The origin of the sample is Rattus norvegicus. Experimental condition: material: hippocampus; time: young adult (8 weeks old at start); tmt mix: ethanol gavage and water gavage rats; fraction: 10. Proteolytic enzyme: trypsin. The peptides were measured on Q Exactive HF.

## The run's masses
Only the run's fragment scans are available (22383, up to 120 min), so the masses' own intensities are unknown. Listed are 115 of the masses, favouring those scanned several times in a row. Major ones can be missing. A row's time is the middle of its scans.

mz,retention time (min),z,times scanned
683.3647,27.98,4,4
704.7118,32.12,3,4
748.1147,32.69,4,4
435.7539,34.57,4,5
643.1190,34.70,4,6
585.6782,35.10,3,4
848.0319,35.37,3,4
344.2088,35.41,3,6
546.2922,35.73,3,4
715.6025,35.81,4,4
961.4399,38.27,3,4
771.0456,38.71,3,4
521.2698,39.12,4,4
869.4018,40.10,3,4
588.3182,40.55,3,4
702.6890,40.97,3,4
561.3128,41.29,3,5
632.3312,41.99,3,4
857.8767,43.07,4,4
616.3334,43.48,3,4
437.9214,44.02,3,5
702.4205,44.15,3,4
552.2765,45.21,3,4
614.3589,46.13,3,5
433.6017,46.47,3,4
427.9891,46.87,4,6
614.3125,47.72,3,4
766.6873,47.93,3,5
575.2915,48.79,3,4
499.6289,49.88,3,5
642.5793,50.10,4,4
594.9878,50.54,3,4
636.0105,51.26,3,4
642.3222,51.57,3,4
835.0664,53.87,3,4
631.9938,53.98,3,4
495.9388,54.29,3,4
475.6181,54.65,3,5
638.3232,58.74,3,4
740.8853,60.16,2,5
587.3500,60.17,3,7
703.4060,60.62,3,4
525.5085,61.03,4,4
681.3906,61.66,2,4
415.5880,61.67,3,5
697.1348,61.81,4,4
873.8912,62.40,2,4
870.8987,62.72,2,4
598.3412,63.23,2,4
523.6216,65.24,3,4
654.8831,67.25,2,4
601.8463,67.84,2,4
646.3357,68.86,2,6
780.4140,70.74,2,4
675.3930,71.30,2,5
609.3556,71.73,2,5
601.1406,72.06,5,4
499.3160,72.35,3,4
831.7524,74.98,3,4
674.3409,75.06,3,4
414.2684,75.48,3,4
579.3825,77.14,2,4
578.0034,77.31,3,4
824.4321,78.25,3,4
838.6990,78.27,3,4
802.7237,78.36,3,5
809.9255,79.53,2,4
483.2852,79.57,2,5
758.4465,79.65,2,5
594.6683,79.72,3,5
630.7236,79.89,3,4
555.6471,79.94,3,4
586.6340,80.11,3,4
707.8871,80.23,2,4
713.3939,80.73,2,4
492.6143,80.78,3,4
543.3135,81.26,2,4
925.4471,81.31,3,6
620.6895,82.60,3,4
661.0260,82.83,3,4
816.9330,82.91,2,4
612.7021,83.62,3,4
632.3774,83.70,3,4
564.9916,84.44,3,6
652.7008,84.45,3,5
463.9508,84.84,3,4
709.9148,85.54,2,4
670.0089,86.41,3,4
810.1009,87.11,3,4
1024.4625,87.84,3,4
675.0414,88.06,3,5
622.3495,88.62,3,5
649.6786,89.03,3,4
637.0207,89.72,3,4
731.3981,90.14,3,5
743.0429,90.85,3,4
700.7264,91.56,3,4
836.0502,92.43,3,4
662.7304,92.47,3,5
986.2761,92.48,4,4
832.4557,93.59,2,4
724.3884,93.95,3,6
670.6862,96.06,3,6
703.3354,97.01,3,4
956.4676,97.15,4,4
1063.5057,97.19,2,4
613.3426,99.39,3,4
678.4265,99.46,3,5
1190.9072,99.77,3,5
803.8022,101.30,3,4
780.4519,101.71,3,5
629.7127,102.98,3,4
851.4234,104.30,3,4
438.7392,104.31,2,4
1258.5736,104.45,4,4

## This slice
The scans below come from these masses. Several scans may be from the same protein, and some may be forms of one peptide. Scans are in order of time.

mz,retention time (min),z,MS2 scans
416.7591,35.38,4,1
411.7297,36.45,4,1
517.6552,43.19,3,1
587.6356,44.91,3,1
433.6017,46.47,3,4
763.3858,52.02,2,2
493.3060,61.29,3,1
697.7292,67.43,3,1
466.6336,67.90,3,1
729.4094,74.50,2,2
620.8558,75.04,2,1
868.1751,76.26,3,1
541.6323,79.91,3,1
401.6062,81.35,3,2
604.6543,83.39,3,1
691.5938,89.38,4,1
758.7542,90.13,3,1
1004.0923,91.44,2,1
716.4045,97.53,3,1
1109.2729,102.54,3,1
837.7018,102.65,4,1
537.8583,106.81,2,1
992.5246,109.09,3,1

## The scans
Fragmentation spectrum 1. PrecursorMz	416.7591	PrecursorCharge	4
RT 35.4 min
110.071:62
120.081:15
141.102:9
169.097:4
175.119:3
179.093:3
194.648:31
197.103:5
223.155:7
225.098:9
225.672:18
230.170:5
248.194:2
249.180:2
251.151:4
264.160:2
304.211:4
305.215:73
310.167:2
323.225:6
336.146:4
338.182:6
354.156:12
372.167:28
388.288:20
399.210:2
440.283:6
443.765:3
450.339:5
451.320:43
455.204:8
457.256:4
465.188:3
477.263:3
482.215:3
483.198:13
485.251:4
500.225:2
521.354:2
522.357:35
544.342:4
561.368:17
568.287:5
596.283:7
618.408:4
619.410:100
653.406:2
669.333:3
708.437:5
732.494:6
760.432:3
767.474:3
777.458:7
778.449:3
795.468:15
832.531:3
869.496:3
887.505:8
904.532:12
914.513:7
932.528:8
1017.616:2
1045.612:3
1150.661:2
Peak identities: 451.320 -> y1 +K[TMTpro]; 522.357 -> y2 +A; 619.410 -> y3 +P; 732.494 -> y4 +I; 561.368 -> b2 +[TMTpro]-KQ; 708.437 -> b3 +F; 795.468 -> b4 +S; 932.528 -> b5 +H; 1045.612 -> b6 +I; 544.342 -> b2-NH3; 777.458 -> b4-H2O; 778.449 -> b4-NH3; 914.513 -> b5-H2O; 767.474 -> a4; 904.532 -> a5; 1017.616 -> a6; 141.102 -> internal-PA-CO; 169.097 -> internal-PA; 197.103 -> internal-SH-CO; 223.155 -> internal-HI-CO; 225.098 -> internal-SH; 251.151 -> internal-HI; 338.182 -> internal-SHI; 354.156 -> internal-FSH-H2O; 372.167 -> internal-FSH; 485.251 -> internal-FSHI; 500.225 -> internal-QFSH; 110.071 -> Imm-H; 120.081 -> Imm-F; 305.215 -> cleaved tag
Assignment: [TMTpro]-KQFSHIPAK[TMTpro]
Conf.: 85%
Other candidates: K[TMTpro]QFSHIPAK[TMTpro], 15%
The fragments leave the site open.
From: Calmodulin-regulated spectrin-associated protein 2 (Camsap2, D4AEC2)

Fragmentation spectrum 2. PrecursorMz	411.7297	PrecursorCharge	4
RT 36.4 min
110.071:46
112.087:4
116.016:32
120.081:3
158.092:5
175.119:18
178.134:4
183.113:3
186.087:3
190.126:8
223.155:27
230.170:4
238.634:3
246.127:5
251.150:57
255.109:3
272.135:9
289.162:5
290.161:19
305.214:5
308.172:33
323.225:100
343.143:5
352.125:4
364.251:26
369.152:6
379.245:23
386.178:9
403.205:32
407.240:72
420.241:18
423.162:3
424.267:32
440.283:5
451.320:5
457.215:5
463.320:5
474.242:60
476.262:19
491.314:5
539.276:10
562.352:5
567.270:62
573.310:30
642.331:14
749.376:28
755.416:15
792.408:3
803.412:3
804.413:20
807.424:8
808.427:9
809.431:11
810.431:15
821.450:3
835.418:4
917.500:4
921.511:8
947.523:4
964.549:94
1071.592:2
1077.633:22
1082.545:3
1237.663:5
Peak identities: 175.119 -> y1 +R; 289.162 -> y2 +N; 403.205 -> y3 +N; 474.242 -> y4 +A; 573.310 -> y5 +V; 1071.592 -> b7; 158.092 -> y1-NH3; 272.135 -> y2-NH3; 386.178 -> y3-NH3; 457.215 -> y4-NH3; 642.331 -> y6-H2O; 755.416 -> y7-H2O; 110.071 -> Imm-H; 112.087 -> Imm-R-NH3; 305.214 -> cleaved tag
Assignment: [TMTpro]-HLGVC[Carbamidomethyl]ISVANNR
Conf.: 55%
Other candidates: [TMTpro]-HIGVC[Carbamidomethyl]ISVANNR, 35%
I/L variants: identical fragment masses.
From: Heterogeneous nuclear ribonucleoprotein Q (Syncrip, Q7TP47)

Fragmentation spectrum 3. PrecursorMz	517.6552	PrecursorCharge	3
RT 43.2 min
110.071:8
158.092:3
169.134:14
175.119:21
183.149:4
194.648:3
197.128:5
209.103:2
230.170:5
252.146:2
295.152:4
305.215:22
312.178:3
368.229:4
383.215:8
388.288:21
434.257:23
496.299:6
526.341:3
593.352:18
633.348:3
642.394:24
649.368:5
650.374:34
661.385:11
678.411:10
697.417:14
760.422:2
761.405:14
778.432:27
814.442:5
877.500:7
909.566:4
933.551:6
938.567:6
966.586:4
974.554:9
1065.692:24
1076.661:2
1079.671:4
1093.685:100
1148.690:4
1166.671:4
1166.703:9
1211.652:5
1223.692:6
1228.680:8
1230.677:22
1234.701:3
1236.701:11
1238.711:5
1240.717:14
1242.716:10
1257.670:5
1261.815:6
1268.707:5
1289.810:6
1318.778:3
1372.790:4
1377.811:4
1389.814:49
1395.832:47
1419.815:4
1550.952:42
Peak identities: 175.119 -> y1 +R; 642.394 -> y6; 814.442 -> y8 +GD; 909.566 -> b3 +[TMTpro]-K[TMTpro]GD; 966.586 -> b4 +G; 1079.671 -> b5 +I; 1166.703 -> b6 +S; 158.092 -> y1-NH3; 368.229 -> y3-NH3; 1148.690 -> b6-H2O; 1550.952 -> p; 305.215 -> cleaved tag
Assignment: [TMTpro]-K[TMTpro]GDGISPLR
Conf.: 90%
From: Calmodulin-regulated spectrin-associated protein 2 (Camsap2, D4AEC2)

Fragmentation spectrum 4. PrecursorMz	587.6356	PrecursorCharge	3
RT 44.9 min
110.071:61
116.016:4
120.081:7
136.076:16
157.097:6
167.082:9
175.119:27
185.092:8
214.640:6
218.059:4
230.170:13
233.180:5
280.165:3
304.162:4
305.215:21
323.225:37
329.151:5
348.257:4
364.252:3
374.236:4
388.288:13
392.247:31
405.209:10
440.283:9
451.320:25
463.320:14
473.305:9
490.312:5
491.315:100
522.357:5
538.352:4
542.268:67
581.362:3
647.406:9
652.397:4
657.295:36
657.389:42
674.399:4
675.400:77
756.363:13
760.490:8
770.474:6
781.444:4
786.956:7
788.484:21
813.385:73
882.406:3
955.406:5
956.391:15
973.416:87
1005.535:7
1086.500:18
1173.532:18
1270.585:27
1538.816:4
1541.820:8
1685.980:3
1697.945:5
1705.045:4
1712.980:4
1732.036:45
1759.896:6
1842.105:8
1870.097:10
Peak identities: 175.119 -> y1 +R; 304.162 -> y2 +E; 405.209 -> y3 +T; 542.268 -> y4 +H; 657.295 -> y5 +D; 329.151 -> y5²⁺; 756.363 -> y6 +V; 813.385 -> y7 +G; 973.416 -> y8 +C[Carbamidomethyl]; 1086.500 -> y9 +L; 1173.532 -> y10 +S; 1270.585 -> y11 +P; 392.247 -> b1 +[TMTpro]-S; 491.315 -> b2 +V; 675.400 -> b4 +PS; 788.484 -> b5 +L; 1005.535 -> b7 +C[Carbamidomethyl]G; 955.406 -> y8-H2O; 956.391 -> y8-NH3; 473.305 -> b2-H2O; 657.389 -> b4-H2O; 770.474 -> b5-H2O; 364.252 -> a1; 463.320 -> a2; 647.406 -> a4; 760.490 -> a5; 157.097 -> internal-GV; 167.082 -> internal-PS-H2O; 185.092 -> internal-PS; 218.059 -> internal-C[Carbamidomethyl]G; 110.071 -> Imm-H; 305.215 -> cleaved tag
Assignment: [TMTpro]-SVPSLC[Carbamidomethyl]GVDHTER
Conf.: 99%
From: Protein kinase C gamma type (Prkcg, P63319)

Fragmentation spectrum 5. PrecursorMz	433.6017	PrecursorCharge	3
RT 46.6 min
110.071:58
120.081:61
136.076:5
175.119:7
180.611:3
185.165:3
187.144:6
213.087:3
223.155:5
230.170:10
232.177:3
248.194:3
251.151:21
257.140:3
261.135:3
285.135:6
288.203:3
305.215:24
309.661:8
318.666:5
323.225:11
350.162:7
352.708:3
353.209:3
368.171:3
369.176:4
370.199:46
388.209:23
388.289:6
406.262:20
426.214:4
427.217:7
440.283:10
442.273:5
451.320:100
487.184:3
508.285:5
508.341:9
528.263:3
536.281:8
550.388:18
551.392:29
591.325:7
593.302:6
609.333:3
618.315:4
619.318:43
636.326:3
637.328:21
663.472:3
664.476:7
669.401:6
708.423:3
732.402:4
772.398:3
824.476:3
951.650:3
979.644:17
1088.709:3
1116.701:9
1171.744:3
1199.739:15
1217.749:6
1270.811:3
Peak identities: 451.320 -> y1 +K[TMTpro]; 550.388 -> y2 +V; 663.472 -> y3 +L; 251.151 -> b2 +HL; 388.209 -> b3 +H; 636.326 -> b5 +FT; 318.666 -> b5²⁺; 370.199 -> b3-H2O; 618.315 -> b5-H2O; 309.661 -> b5-H2O²⁺; 223.155 -> a2; 257.140 -> internal-HF-CO; 285.135 -> internal-HF; 110.071 -> Imm-H; 120.081 -> Imm-F; 305.215 -> cleaved tag
Assignment: HLHFTLVK[TMTpro]
Conf.: 98%
From: Glycogen phosphorylase, brain form (Pygb, P53534) (or a close relative)

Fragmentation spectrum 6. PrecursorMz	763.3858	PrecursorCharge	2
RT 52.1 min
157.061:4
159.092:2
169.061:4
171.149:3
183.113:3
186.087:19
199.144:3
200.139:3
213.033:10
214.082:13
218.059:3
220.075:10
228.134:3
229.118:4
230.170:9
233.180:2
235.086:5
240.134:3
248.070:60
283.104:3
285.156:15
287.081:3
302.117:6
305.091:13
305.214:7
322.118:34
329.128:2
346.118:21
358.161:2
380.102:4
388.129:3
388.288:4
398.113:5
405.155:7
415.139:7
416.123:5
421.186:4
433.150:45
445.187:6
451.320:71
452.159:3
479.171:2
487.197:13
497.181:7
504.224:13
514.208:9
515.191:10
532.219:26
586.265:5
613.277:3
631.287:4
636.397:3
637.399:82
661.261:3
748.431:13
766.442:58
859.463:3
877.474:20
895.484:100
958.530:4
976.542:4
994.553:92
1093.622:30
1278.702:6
Peak identities: 451.320 -> y1 +K[TMTpro]; 637.399 -> y2 +W; 766.442 -> y3 +E; 895.484 -> y4 +E; 631.287 -> b5; 748.431 -> y3-H2O; 877.474 -> y4-H2O; 613.277 -> b5-H2O; 159.092 -> Imm-W; 305.214 -> cleaved tag
Assignment: [Acetyl]-MSWALEEWK[TMTpro]
Conf.: 35%
From: Centromere protein F (Cenpf, E9PT83), if the peptide is right

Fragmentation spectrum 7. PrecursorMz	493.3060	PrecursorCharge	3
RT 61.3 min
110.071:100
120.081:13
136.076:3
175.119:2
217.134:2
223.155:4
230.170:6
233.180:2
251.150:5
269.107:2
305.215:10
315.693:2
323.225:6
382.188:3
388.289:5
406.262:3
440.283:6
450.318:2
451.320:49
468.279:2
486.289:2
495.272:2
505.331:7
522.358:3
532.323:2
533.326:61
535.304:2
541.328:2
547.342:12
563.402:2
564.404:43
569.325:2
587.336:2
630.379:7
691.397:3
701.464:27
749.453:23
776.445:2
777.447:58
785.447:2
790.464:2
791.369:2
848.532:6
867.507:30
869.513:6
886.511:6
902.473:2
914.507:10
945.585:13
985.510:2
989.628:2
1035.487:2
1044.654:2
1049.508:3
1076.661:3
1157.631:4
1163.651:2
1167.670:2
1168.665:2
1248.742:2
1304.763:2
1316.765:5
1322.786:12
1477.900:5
Peak identities: 451.320 -> y1 +K[TMTpro]; 564.404 -> y2 +L; 701.464 -> y3 +H; 848.532 -> y4 +F; 945.585 -> y5 +P; 1044.654 -> y6 +V; 533.326 -> b2 +[TMTpro]-EV; 630.379 -> b3 +P; 777.447 -> b4 +F; 914.507 -> b5 +H; 406.262 -> a1; 505.331 -> a2; 749.453 -> a4; 886.511 -> a5; 1477.900 -> p; 223.155 -> internal-HL-CO; 251.150 -> internal-HL; 382.188 -> internal-PFH; 495.272 -> internal-PFHL; 110.071 -> Imm-H; 120.081 -> Imm-F; 305.215 -> cleaved tag
Assignment: [TMTpro]-EVPFHLK[TMTpro]
Conf.: 99%
From: Protocadherin 9 (Pcdh9, A0A8I5ZK96)

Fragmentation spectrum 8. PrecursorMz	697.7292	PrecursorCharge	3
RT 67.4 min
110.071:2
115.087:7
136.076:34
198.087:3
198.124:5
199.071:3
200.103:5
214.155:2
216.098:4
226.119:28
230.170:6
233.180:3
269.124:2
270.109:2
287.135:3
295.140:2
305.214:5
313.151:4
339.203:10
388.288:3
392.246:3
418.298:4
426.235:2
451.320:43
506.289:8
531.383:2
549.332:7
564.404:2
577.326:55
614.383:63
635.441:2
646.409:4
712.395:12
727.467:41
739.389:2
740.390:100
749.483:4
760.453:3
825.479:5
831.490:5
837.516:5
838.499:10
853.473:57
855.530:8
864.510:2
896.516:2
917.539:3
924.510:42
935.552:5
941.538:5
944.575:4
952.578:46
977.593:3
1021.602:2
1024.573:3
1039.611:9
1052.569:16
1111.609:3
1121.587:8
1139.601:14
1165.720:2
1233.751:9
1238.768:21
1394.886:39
Peak identities: 451.320 -> y1 +K[TMTpro]; 614.383 -> y2 +Y; 727.467 -> y3 +L; 855.530 -> y4 +Q; 952.578 -> y5 +P; 1039.611 -> y6 +S; 392.246 -> b1 +[TMTpro]-S; 506.289 -> b2 +N; 577.326 -> b3 +A; 740.390 -> b4 +Y; 853.473 -> b5 +L; 924.510 -> b6 +A; 1052.569 -> b7 +Q; 1139.601 -> b8 +S; 837.516 -> y4-H2O; 838.499 -> y4-NH3; 935.552 -> y5-NH3; 1021.602 -> y6-H2O; 1121.587 -> b8-H2O; 549.332 -> a3; 712.395 -> a4; 825.479 -> a5; 896.516 -> a6; 1024.573 -> a7; 1111.609 -> a8; 198.087 -> internal-QS-H2O; 198.124 -> internal-PQ-CO; 200.103 -> internal-AQ; 216.098 -> internal-QS; 226.119 -> internal-PQ; 269.124 -> internal-AQS-H2O; 287.135 -> internal-AQS; 295.140 -> internal-QSP-H2O; 313.151 -> internal-QSP; 339.203 -> internal-PQL; 426.235 -> internal-SPQL; 136.076 -> Imm-Y; 305.214 -> cleaved tag
Assignment: [TMTpro]-SNAYLAQSPQLYK[TMTpro]
Conf.: 99%
From: Aspartate--tRNA ligase, cytoplasmic (Dars1, P15178)

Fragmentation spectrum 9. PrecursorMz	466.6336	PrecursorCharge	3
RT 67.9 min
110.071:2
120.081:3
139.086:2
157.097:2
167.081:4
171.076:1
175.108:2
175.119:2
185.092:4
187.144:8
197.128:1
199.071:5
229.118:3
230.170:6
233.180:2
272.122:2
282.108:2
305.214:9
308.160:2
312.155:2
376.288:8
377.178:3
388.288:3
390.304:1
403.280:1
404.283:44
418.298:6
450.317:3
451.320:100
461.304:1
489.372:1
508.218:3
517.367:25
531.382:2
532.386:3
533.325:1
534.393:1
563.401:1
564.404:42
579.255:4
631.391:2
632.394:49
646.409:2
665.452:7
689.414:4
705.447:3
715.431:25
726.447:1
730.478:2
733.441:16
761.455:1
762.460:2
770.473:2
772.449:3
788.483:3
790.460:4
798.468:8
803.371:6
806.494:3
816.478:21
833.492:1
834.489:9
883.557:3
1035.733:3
Peak identities: 451.320 -> y1 +K[TMTpro]; 564.404 -> y2 +L; 665.452 -> y3 +T; 404.283 -> b1 +[TMTpro]-V; 517.367 -> b2 +L; 632.394 -> b3 +D; 733.441 -> b4 +T; 834.489 -> b5 +T; 715.431 -> b4-H2O; 816.478 -> b5-H2O; 376.288 -> a1; 489.372 -> a2; 705.447 -> a4; 806.494 -> a5; 229.118 -> internal-LD; 305.214 -> cleaved tag
Assignment: [TMTpro]-VLDTTLK[TMTpro]
Conf.: 99%
From: Vitamin D-binding protein (Gc, P04276)

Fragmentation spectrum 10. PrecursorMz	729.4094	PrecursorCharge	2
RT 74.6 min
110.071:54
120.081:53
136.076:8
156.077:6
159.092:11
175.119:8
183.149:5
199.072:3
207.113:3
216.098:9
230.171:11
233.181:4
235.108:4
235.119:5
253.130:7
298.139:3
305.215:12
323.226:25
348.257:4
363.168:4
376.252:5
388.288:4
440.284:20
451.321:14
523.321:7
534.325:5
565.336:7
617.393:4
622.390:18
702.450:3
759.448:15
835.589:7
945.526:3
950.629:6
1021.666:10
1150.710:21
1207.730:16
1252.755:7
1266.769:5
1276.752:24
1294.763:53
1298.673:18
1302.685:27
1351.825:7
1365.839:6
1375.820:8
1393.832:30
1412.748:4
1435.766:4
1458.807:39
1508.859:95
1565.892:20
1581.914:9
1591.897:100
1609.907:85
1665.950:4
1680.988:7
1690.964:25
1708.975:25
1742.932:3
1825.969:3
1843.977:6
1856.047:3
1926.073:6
Peak identities: none made
Assignment: no reliable match

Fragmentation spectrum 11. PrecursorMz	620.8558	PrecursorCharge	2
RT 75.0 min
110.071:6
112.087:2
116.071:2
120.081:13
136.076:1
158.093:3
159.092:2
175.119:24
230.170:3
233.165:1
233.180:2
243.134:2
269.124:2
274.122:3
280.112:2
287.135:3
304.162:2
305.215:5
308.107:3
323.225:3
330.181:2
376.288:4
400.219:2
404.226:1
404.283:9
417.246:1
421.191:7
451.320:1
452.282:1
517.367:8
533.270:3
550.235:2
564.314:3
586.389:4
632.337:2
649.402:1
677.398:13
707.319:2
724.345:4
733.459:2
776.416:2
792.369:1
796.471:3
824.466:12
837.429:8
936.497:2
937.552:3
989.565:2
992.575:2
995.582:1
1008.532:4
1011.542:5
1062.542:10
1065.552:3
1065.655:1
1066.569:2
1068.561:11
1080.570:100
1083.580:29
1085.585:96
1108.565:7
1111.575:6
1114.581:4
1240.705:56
Peak identities: 175.119 -> y1 +R; 304.162 -> y2 +E; 417.246 -> y3 +I; 564.314 -> y4 +F; 724.345 -> y5 +C[Carbamidomethyl]; 837.429 -> y6 +I; 404.283 -> b1 +[TMTpro]-V; 517.367 -> b2 +I; 677.398 -> b3 +C[Carbamidomethyl]; 824.466 -> b4 +F; 937.552 -> b5 +I; 158.093 -> y1-NH3; 287.135 -> y2-NH3; 400.219 -> y3-NH3; 707.319 -> y5-NH3; 376.288 -> a1; 649.402 -> a3; 796.471 -> a4; 1240.705 -> p; 421.191 -> internal-IC[Carbamidomethyl]F; 550.235 -> internal-C[Carbamidomethyl]FIE; 112.087 -> Imm-R-NH3; 120.081 -> Imm-F; 305.215 -> cleaved tag
Assignment: [TMTpro]-VIC[Carbamidomethyl]FIER
Conf.: 99%
From: Protocadherin 9 (Pcdh9, A0A8I5ZK96)

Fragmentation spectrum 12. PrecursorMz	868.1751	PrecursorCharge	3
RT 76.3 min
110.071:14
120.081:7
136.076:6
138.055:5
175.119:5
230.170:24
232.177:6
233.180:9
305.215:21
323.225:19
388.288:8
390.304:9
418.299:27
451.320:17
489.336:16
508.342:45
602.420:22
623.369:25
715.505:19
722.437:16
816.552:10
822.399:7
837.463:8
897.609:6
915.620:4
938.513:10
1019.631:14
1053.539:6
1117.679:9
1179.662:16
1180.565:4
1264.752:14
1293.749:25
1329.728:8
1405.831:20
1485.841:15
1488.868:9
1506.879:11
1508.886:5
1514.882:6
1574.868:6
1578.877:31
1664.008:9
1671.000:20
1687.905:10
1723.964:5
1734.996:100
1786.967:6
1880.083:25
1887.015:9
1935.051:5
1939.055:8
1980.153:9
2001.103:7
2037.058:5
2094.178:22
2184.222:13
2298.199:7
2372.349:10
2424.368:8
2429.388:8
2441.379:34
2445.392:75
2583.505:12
Peak identities: 451.320 -> y1 +K[TMTpro]; 508.342 -> y2 +G; 623.369 -> y3 +N[Deamidated]; 722.437 -> y4 +V; 837.463 -> y5 +D; 938.513 -> y6 +T; 1053.539 -> y7 +D; 1485.841 -> y8 +K[TMTpro]; 1687.905 -> y10 +SD; 1786.967 -> y11 +V; 2001.103 -> y13 +IT; 418.299 -> b1 +[TMTpro]-I; 489.336 -> b2 +A; 602.420 -> b3 +L; 715.505 -> b4 +I; 816.552 -> b5 +T; 915.620 -> b6 +V; 1117.679 -> b8 +SD; 1980.153 -> b13; 897.609 -> b6-H2O; 390.304 -> a1; 305.215 -> cleaved tag
Assignment: [TMTpro]-IALITVSDK[TMTpro]DTDVN[Deamidated]GK[TMTpro]
Conf.: 99%
From: Protocadherin 9 (Pcdh9, A0A8I5ZK96)

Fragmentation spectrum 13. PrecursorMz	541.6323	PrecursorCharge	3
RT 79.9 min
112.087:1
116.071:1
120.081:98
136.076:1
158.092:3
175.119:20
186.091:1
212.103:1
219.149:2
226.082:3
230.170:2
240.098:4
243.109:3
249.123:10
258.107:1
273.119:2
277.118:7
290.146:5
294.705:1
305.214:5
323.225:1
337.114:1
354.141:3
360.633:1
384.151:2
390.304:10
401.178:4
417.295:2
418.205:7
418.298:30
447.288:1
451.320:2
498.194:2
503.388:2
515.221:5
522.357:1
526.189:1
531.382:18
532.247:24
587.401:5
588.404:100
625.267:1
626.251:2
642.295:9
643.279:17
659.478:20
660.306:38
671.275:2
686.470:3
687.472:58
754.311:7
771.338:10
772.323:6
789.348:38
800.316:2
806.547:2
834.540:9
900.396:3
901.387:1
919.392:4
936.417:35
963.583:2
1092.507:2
Peak identities: 175.119 -> y1 +R; 290.146 -> y2 +D; 418.205 -> y3 +Q; 532.247 -> y4 +N; 660.306 -> y5 +Q; 789.348 -> y6 +E; 936.417 -> y7 +F; 1092.507 -> y9 +GV; 418.298 -> b1 +[TMTpro]-L; 531.382 -> b2 +L; 588.404 -> b3 +G; 687.472 -> b4 +V; 834.540 -> b5 +F; 963.583 -> b6 +E; 158.092 -> y1-NH3; 273.119 -> y2-NH3; 401.178 -> y3-NH3; 515.221 -> y4-NH3; 642.295 -> y5-H2O; 643.279 -> y5-NH3; 771.338 -> y6-H2O; 772.323 -> y6-NH3; 919.392 -> y7-NH3; 390.304 -> a1; 503.388 -> a2; 659.478 -> a4; 806.547 -> a5; 240.098 -> internal-EQ-H2O; 243.109 -> internal-QN; 249.123 -> internal-FE-CO; 258.107 -> internal-EQ; 277.118 -> internal-FE; 112.087 -> Imm-R-NH3; 120.081 -> Imm-F; 305.214 -> cleaved tag
Assignment: [TMTpro]-LLGVFEQNQDR
Conf.: 99%
From: Diphosphoinositol polyphosphate phosphohydrolase 3-alpha (Nudt11, D3ZYH3)

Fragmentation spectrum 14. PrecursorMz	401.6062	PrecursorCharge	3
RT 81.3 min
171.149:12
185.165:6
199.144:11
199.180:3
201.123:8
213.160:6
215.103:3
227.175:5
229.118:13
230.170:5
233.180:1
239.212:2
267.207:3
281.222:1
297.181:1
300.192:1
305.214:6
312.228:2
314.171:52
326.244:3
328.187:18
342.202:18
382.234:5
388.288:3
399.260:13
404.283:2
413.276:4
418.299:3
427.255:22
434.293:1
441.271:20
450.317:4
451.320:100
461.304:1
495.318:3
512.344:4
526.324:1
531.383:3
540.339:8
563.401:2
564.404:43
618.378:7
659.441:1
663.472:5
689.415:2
Peak identities: 451.320 -> y1 +K[TMTpro]; 564.404 -> y2 +I; 663.472 -> y3 +V; 199.144 -> b2 +VV; 314.171 -> b3 +D; 427.255 -> b4 +L; 540.339 -> b5 +L; 434.293 -> y1-NH3; 171.149 -> a2; 399.260 -> a4; 512.344 -> a5; 185.165 -> internal-LV-CO; 199.180 -> internal-LL-CO; 201.123 -> internal-DL-CO; 213.160 -> internal-LV; 215.103 -> internal-VD; 227.175 -> internal-LL; 229.118 -> internal-DL; 326.244 -> internal-LLV; 328.187 -> internal-VDL; 342.202 -> internal-DLL; 441.271 -> internal-VDLL; 305.214 -> cleaved tag
Assignment: VVDLLVIK[TMTpro]
Conf.: 99%
From: NADH dehydrogenase [ubiquinone] 1 alpha subcomplex subunit 6 (Ndufa6, D4A3V2)

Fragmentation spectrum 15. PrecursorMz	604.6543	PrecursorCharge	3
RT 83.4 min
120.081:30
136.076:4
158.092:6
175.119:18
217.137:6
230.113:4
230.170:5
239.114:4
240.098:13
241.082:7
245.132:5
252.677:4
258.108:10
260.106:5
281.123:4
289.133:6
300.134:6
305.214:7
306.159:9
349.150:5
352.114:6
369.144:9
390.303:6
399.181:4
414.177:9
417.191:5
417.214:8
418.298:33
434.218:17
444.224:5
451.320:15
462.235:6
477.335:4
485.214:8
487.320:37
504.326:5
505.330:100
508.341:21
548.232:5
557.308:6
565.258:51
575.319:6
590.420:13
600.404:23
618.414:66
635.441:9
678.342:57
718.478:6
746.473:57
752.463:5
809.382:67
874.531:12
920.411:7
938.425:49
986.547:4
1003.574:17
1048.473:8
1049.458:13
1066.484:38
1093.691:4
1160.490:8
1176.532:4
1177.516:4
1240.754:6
Peak identities: 175.119 -> y1 +R; 306.159 -> y2 +M; 434.218 -> y3 +Q; 565.258 -> y4 +M; 678.342 -> y5 +L; 809.382 -> y6 +M; 938.425 -> y7 +E; 1066.484 -> y8 +Q; 418.298 -> b1 +[TMTpro]-L; 505.330 -> b2 +S; 618.414 -> b3 +L; 746.473 -> b4 +Q; 874.531 -> b5 +Q; 1003.574 -> b6 +E; 158.092 -> y1-NH3; 289.133 -> y2-NH3; 417.191 -> y3-NH3; 548.232 -> y4-NH3; 920.411 -> y7-H2O; 1048.473 -> y8-H2O; 1049.458 -> y8-NH3; 1176.532 -> y9-H2O; 1177.516 -> y9-NH3; 487.320 -> b2-H2O; 600.404 -> b3-H2O; 986.547 -> b6-NH3; 390.303 -> a1; 477.335 -> a2; 590.420 -> a3; 718.478 -> a4; 217.137 -> internal-ML-CO; 230.113 -> internal-QE-CO; 240.098 -> internal-QE-H2O; 245.132 -> internal-ML; 258.108 -> internal-QE; 260.106 -> internal-MQ; 305.214 -> cleaved tag
Assignment: [TMTpro]-LSLQQEMLMQMR
Conf.: 99%
From: Calmodulin-regulated spectrin-associated protein 2 (Camsap2, D4AEC2)

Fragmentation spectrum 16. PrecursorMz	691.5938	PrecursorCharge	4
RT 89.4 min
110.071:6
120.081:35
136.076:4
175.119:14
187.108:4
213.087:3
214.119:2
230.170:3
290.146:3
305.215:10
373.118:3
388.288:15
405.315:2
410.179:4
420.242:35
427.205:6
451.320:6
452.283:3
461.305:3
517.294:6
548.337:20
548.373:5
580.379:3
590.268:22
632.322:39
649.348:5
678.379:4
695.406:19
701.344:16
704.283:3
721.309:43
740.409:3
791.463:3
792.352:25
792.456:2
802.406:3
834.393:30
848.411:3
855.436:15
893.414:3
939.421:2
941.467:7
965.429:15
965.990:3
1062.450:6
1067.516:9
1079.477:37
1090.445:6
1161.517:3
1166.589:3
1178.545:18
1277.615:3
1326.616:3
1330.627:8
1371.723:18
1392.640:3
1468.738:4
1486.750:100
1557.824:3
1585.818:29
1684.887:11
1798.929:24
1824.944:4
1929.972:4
Peak identities: 175.119 -> y1 +R; 290.146 -> y2 +D; 427.205 -> y3 +H; 590.268 -> y4 +Y; 721.309 -> y5 +M; 834.393 -> y6 +L; 965.429 -> y7 +M; 1079.477 -> y8 +N; 1178.545 -> y9 +V; 1277.615 -> y10 +V; 1392.640 -> y11 +D; 1824.944 -> y12 +K[TMTpro]; 420.242 -> b1 +[TMTpro]-D; 517.294 -> b2 +P; 632.322 -> b3 +D; 792.352 -> b4 +C[Carbamidomethyl]; 939.421 -> b5 +F; 1371.723 -> b6 +K[TMTpro]; 1486.750 -> b7 +D; 1585.818 -> b8 +V; 1684.887 -> b9 +V; 1798.929 -> b10 +N; 1929.972 -> b11 +M; 410.179 -> y3-NH3; 704.283 -> y5-NH3; 1062.450 -> y8-NH3; 1161.517 -> y9-NH3; 1468.738 -> b7-H2O; 1557.824 -> a8; 213.087 -> internal-PD; 214.119 -> internal-VN; 373.118 -> internal-PDC[Carbamidomethyl]; 548.337 -> internal-K[TMTpro]D; 580.379 -> internal-FK[TMTpro]; 695.406 -> internal-FK[TMTpro]D; 740.409 -> internal-C[Carbamidomethyl]FK[TMTpro]; 855.436 -> internal-DC[Carbamidomethyl]FK[TMTpro]; 1067.516 -> internal-PDC[Carbamidomethyl]FK[TMTpro]D; 110.071 -> Imm-H; 120.081 -> Imm-F; 136.076 -> Imm-Y; 305.215 -> cleaved tag
Assignment: [TMTpro]-DPDC[Carbamidomethyl]FK[TMTpro]DVVNMLMYHDR
Conf.: 99%
From: Glycogen phosphorylase, brain form (Pygb, P53534)

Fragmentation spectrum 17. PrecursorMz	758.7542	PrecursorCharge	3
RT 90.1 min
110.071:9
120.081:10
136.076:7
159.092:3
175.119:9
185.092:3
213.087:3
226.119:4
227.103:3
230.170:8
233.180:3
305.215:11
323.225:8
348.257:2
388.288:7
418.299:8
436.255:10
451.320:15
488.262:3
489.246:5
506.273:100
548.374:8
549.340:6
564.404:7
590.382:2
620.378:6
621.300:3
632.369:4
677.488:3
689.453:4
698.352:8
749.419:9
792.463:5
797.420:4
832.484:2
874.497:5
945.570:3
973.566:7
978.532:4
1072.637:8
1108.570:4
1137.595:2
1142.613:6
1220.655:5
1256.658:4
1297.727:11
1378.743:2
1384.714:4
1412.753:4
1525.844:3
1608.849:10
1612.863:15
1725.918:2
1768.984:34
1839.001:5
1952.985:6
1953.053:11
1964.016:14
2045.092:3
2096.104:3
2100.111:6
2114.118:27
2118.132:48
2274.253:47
Peak identities: 175.119 -> y1 +R; 506.273 -> y4 +PSF; 621.300 -> y5 +D; 1297.727 -> y8 +MLK[TMTpro]; 1412.753 -> y9 +D; 1525.844 -> y10 +L; 1725.918 -> y12 +AE; 1839.001 -> y13 +L; 436.255 -> b1 +[TMTpro]-M; 549.340 -> b2 +L; 620.378 -> b3 +A; 749.419 -> b4 +E; 1108.570 -> b7 +LDM; 1768.984 -> b10 +LK[TMTpro]D; 1953.053 -> b12 +PS; 488.262 -> y4-H2O; 489.246 -> y4-NH3; 2274.253 -> p; 792.463 -> internal-DMLK[TMTpro]; 120.081 -> Imm-F; 305.215 -> cleaved tag
Assignment: [TMTpro]-MLAELDMLK[TMTpro]DPSFR
Conf.: 99%
From: Sorting nexin 13 (Snx13, A0A8I6GI34)

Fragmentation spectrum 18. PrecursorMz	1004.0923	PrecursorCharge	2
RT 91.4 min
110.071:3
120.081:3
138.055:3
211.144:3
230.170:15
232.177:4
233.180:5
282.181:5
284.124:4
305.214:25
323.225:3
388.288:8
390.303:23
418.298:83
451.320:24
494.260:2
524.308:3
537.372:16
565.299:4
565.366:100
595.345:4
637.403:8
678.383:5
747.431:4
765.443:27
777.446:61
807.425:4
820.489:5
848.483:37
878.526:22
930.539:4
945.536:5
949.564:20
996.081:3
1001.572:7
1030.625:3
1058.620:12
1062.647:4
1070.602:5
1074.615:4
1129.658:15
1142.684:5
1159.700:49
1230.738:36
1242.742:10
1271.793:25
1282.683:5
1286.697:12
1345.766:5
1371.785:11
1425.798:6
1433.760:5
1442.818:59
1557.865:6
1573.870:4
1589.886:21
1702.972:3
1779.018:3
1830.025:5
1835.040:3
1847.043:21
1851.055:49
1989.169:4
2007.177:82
Peak identities: 451.320 -> y1 +K[TMTpro]; 765.443 -> y4 +EAN; 878.526 -> y5 +L; 949.564 -> y6 +A; 1062.647 -> y7 +L; 1159.700 -> y8 +P; 1230.738 -> y9 +A; 1345.766 -> y10 +D; 1589.886 -> y12 +FP; 418.298 -> b1 +[TMTpro]-L; 565.366 -> b2 +F; 777.446 -> b4 +PD; 848.483 -> b5 +A; 945.536 -> b6 +P; 1058.620 -> b7 +L; 1129.658 -> b8 +A; 1242.742 -> b9 +L; 1371.785 -> b10 +E; 1442.818 -> b11 +A; 747.431 -> y4-H2O; 1142.684 -> y8-NH3; 1425.798 -> y11-NH3; 390.303 -> a1; 537.372 -> a2; 820.489 -> a5; 1030.625 -> a7; 2007.177 -> p; 211.144 -> internal-PL; 282.181 -> internal-APL; 284.124 -> internal-PDA; 494.260 -> internal-PDAPL; 524.308 -> internal-PLALE; 565.299 -> internal-PDAPLA; 595.345 -> internal-PLALEA; 120.081 -> Imm-F; 305.214 -> cleaved tag
Assignment: [TMTpro]-LFPDAPLALEANK[TMTpro]
Conf.: 99%
From: Interleukin enhancer-binding factor 3 (Ilf3, Q9JIL3)

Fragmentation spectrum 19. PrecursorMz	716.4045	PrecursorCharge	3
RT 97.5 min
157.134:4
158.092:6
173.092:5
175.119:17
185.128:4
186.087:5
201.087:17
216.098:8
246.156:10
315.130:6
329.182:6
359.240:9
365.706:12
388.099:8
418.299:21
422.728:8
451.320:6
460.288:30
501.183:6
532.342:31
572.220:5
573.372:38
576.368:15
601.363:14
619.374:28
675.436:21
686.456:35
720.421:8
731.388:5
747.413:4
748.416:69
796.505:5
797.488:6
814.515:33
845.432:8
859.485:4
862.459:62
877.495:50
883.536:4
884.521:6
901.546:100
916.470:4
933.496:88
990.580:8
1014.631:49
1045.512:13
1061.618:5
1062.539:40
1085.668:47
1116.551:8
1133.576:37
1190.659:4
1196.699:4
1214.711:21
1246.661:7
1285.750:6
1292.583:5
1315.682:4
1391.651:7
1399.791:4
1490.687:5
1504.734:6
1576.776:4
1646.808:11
Peak identities: 175.119 -> y1 +R; 246.156 -> y2 +A; 359.240 -> y3 +L; 460.288 -> y4 +T; 573.372 -> y5 +L; 686.456 -> y6 +L; 814.515 -> y7 +Q; 901.546 -> y8 +S; 1014.631 -> y9 +L; 1085.668 -> y10 +A; 1214.711 -> y11 +E; 1285.750 -> y12 +A; 1399.791 -> y13 +N; 418.299 -> b1 +[TMTpro]-I; 532.342 -> b2 +N; 619.374 -> b3 +S; 748.416 -> b4 +E; 862.459 -> b5 +N; 933.496 -> b6 +A; 1062.539 -> b7 +E; 1133.576 -> b8 +A; 1246.661 -> b9 +L; 158.092 -> y1-NH3; 796.505 -> y7-H2O; 797.488 -> y7-NH3; 883.536 -> y8-H2O; 884.521 -> y8-NH3; 1196.699 -> y11-H2O; 601.363 -> b3-H2O; 731.388 -> b4-NH3; 845.432 -> b5-NH3; 916.470 -> b6-NH3; 1045.512 -> b7-NH3; 1116.551 -> b8-NH3; 1315.682 -> b10-H2O; 720.421 -> a4; 157.134 -> internal-AL-CO; 173.092 -> internal-AE-CO; 185.128 -> internal-AL; 186.087 -> internal-NA; 201.087 -> internal-AE; 216.098 -> internal-SQ; 315.130 -> internal-ENA; 329.182 -> internal-LSQ
Assignment: [TMTpro]-INSENAEALSQLLTLAR
Conf.: 99%
From: E3 ubiquitin-protein ligase (Ubr1, D5MTG9)

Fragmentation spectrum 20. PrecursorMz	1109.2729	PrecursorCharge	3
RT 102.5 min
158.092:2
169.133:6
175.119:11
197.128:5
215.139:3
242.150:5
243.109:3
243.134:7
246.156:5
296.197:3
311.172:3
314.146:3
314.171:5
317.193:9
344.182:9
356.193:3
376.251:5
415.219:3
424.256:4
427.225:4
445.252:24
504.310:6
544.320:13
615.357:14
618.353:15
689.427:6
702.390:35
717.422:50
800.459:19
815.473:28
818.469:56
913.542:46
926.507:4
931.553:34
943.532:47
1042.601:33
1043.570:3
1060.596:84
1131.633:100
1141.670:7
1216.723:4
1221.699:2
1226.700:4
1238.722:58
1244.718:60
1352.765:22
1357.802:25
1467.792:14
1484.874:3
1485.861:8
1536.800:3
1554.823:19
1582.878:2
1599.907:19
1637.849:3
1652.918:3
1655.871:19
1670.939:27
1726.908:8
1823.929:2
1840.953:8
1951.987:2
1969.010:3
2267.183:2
Peak identities: 175.119 -> y1 +R; 246.156 -> y2 +A; 317.193 -> y3 +A; 445.252 -> y4 +Q; 544.320 -> y5 +V; 615.357 -> y6 +A; 702.390 -> y7 +S; 815.473 -> y8 +L; 943.532 -> y9 +Q; 1042.601 -> y10 +V; 1141.670 -> y11 +V; 1238.722 -> y12 +P; 1352.765 -> y13 +N; 1467.792 -> y14 +D; 1554.823 -> y15 +S; 1655.871 -> y16 +T; 1726.908 -> y17 +A; 1840.953 -> y18 +N; 1969.010 -> y19 +Q; 376.251 -> b1 +[TMTpro]-A; 504.310 -> b2 +Q; 618.353 -> b3 +N; 717.422 -> b4 +V; 818.469 -> b5 +T; 931.553 -> b6 +L; 1060.596 -> b7 +E; 1131.633 -> b8 +A; 1244.718 -> b9 +I; 1357.802 -> b10 +L; 1485.861 -> b11 +Q; 1599.907 -> b12 +N; 1670.939 -> b13 +A; 158.092 -> y1-NH3; 926.507 -> y9-NH3; 1221.699 -> y12-NH3; 1536.800 -> y15-H2O; 1637.849 -> y16-H2O; 1823.929 -> y18-NH3; 1951.987 -> y19-NH3; 800.459 -> b5-H2O; 913.542 -> b6-H2O; 1043.570 -> b7-NH3; 1226.700 -> b9-H2O; 1582.878 -> b12-NH3; 1652.918 -> b13-H2O; 2267.183 -> b19-NH3; 689.427 -> a4; 1216.723 -> a9; 169.133 -> internal-PV-CO; 197.128 -> internal-PV; 215.139 -> internal-TL; 242.150 -> internal-LQ; 243.109 -> internal-QN; 243.134 -> internal-LE; 296.197 -> internal-PVV; 311.172 -> internal-NPV; 314.146 -> internal-QNA; 314.171 -> internal-LEA; 344.182 -> internal-TLE; 356.193 -> internal-LQN; 415.219 -> internal-TLEA; 424.256 -> internal-PVVQ
Assignment: [TMTpro]-AQNVTLEAILQNATSDNPVVQLSAVQAAR
Conf.: 99%
From: Importin subunit alpha (Kpna3, Q56R18)

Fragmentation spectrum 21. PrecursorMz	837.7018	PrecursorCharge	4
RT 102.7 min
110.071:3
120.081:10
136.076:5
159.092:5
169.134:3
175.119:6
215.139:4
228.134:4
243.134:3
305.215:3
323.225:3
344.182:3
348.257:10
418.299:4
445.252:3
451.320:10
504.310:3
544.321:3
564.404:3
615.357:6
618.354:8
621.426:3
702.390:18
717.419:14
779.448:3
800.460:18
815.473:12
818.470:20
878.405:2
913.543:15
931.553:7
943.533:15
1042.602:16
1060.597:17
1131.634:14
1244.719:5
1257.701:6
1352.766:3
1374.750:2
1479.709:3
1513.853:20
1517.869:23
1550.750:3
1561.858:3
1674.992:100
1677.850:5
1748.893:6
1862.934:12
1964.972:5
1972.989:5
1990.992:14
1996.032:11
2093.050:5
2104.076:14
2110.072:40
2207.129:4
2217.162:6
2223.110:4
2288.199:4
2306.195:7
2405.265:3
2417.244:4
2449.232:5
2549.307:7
Relative to scan 20, the neutral mass is about 21.98 Da heavier. Recurring here: scan 20's y4, y5, y6, y7, y8, y9, y10 and y13. Moved by the same mass: that scan's y16 to 1677.850, y17 to 1748.893, y18 to 1862.934, y19 to 1990.992.
Peak identities: 175.119 -> y1 +R; 445.252 -> y4 +QAA; 544.321 -> y5 +V; 615.357 -> y6 +A; 702.390 -> y7 +S; 815.473 -> y8 +L; 943.533 -> y9 +Q; 1042.602 -> y10 +V; 1352.766 -> y13 +NPV; 1677.850 -> y16 +TSD[Cation:Na]; 1748.893 -> y17 +A; 1862.934 -> y18 +N; 1990.992 -> y19 +Q; 2104.076 -> y20 +L; 2217.162 -> y21 +I; 2288.199 -> y22 +A; 2417.244 -> y23 +E; 504.310 -> b2 +[TMTpro]-AQ; 618.354 -> b3 +N; 717.419 -> b4 +V; 818.470 -> b5 +T; 931.553 -> b6 +L; 1060.597 -> b7 +E; 1131.634 -> b8 +A; 1244.719 -> b9 +I; 1996.032 -> b16; 2110.072 -> b17 +N; 2207.129 -> b18 +P; 2306.195 -> b19 +V; 2405.265 -> b20 +V; 1972.989 -> y19-H2O; 800.460 -> b5-H2O; 913.543 -> b6-H2O; 2093.050 -> b17-NH3; 348.257 -> a1; 215.139 -> internal-TL; 228.134 -> internal-VQ; 243.134 -> internal-LE; 344.182 -> internal-TLE; 305.215 -> cleaved tag
Assignment: [TMTpro]-AQNVTLEAILQNATSDNPVVQLSAVQAAR with a sodium ion in place of a proton (+21.982 Da); the site is not settled
Conf.: 90%
From: Importin subunit alpha (Kpna3, Q56R18)

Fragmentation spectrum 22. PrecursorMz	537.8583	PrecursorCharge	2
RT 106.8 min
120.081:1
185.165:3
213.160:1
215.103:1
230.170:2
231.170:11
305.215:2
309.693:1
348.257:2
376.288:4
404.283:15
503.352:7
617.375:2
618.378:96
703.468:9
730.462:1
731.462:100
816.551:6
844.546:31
Peak identities: 231.170 -> y2 +VI; 404.283 -> b1 +[TMTpro]-V; 503.352 -> b2 +V; 618.378 -> b3 +D; 731.462 -> b4 +L; 844.546 -> b5 +L; 213.160 -> y2-H2O; 376.288 -> a1; 703.468 -> a4; 816.551 -> a5; 215.103 -> internal-VD; 305.215 -> cleaved tag
Assignment: [TMTpro]-VVDLLVI
Conf.: 98%
From: NADH dehydrogenase [ubiquinone] 1 alpha subcomplex subunit 6 (Ndufa6, D4A3V2)

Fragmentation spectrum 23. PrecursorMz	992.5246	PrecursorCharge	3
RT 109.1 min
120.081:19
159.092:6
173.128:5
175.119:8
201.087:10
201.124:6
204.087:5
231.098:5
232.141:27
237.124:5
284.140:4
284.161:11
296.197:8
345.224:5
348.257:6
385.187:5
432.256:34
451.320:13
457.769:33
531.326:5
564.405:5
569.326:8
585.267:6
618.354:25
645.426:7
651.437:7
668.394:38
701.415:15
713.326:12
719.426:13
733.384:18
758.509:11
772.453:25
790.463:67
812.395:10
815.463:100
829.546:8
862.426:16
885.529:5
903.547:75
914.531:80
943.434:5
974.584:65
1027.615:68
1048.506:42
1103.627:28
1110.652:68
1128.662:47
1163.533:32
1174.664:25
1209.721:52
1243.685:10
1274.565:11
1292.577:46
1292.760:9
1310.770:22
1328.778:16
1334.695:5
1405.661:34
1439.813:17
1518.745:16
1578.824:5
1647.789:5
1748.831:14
Peak identities: 175.119 -> y1 +R; 232.141 -> y2 +G; 345.224 -> y3 +I; 432.256 -> y4 +S; 531.326 -> y5 +V; 618.354 -> y6 +S; 733.384 -> y7 +D; 862.426 -> y8 +E; 1048.506 -> y9 +W; 1163.533 -> y10 +D; 1292.577 -> y11 +E; 1405.661 -> y12 +L; 1518.745 -> y13 +L; 1647.789 -> y14 +E; 1748.831 -> y15 +T; 569.326 -> b2 +[TMTpro]-TY; 668.394 -> b3 +V; 815.463 -> b4 +F; 914.531 -> b5 +V; 1027.615 -> b6 +L; 1128.662 -> b7 +T; 1328.778 -> b9 +VT; 1274.565 -> y11-H2O; 1110.652 -> b7-H2O; 1209.721 -> b8-H2O; 1310.770 -> b9-H2O; 1439.813 -> b10-H2O; 173.128 -> internal-TV-CO; 201.124 -> internal-TV; 231.098 -> internal-TE; 120.081 -> Imm-F; 159.092 -> Imm-W
Assignment: [TMTpro]-TYVFVLTVTELLEDWEDSVSIGR
Conf.: 99%
From: Diphosphoinositol polyphosphate phosphohydrolase 3-alpha (Nudt11, D3ZYH3)

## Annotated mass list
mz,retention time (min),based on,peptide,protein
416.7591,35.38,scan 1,[TMTpro]-KQFSHIPAK[TMTpro] (site uncertain),Camsap2
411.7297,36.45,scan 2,[TMTpro]-HLGVC[Carbamidomethyl]ISVANNR (I or L uncertain),Syncrip
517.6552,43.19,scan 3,[TMTpro]-K[TMTpro]GDGISPLR,Camsap2
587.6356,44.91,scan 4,[TMTpro]-SVPSLC[Carbamidomethyl]GVDHTER,Prkcg
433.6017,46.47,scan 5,HLHFTLVK[TMTpro],Pygb (or a close relative)
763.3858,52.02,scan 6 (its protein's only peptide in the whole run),[Acetyl]-MSWALEEWK[TMTpro] (only a guess),"Cenpf, if the peptide is right (rests on one peptide)"
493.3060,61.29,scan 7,[TMTpro]-EVPFHLK[TMTpro],Pcdh9
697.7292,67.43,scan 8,[TMTpro]-SNAYLAQSPQLYK[TMTpro],Dars1
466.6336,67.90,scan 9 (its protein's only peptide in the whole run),[TMTpro]-VLDTTLK[TMTpro],Gc (rests on one peptide)
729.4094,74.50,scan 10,no label,-
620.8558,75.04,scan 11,[TMTpro]-VIC[Carbamidomethyl]FIER,Pcdh9
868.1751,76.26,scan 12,[TMTpro]-IALITVSDK[TMTpro]DTDVN[Deamidated]GK[TMTpro],Pcdh9
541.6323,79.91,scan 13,[TMTpro]-LLGVFEQNQDR,Nudt11
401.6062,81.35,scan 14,VVDLLVIK[TMTpro],Ndufa6
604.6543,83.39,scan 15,[TMTpro]-LSLQQEMLMQMR,Camsap2
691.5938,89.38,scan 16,[TMTpro]-DPDC[Carbamidomethyl]FK[TMTpro]DVVNMLMYHDR,Pygb
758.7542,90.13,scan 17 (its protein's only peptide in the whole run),[TMTpro]-MLAELDMLK[TMTpro]DPSFR,Snx13 (rests on one peptide)
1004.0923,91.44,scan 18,[TMTpro]-LFPDAPLALEANK[TMTpro],Ilf3
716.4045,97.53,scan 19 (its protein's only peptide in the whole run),[TMTpro]-INSENAEALSQLLTLAR,Ubr1 (rests on one peptide)
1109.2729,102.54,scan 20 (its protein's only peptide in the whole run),[TMTpro]-AQNVTLEAILQNATSDNPVVQLSAVQAAR,Kpna3 (rests on one peptide)
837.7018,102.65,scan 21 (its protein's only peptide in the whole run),[TMTpro]-AQNVTLEAILQNATSDNPVVQLSAVQAAR with a sodium ion in place of a proton (+21.982 Da); the site is not settled,Kpna3 (rests on one peptide)
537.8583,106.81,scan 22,[TMTpro]-VVDLLVI,Ndufa6
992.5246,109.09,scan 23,[TMTpro]-TYVFVLTVTELLEDWEDSVSIGR,Nudt11

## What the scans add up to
- Scans 1, 3 and 15: 3 peptides of Calmodulin-regulated spectrin-associated protein 2 (Camsap2, D4AEC2). These scans cover residues 788-796, 895-906 and 1430-1438 of its 1470 residues.
- Scans 5 and 16: 2 peptides of Glycogen phosphorylase, brain form (Pygb, P53534). These scans cover residues 35-42 and 755-771 of its 838 residues. 1 of the peptides could also come from a close relative.
- Scans 7, 11 and 12: 3 peptides of Protocadherin 9 (Pcdh9, A0A8I5ZK96). These scans cover residues 383-412 of its 1237 residues.
- Scans 13 and 23: 2 peptides of Diphosphoinositol polyphosphate phosphohydrolase 3-alpha (Nudt11, D3ZYH3). These scans cover residues 79-89 and 93-115 of its 164 residues.
- Scans 14 and 22: 2 peptides of NADH dehydrogenase [ubiquinone] 1 alpha subcomplex subunit 6 (Ndufa6, D4A3V2). These scans cover residues 80-87 of its 130 residues.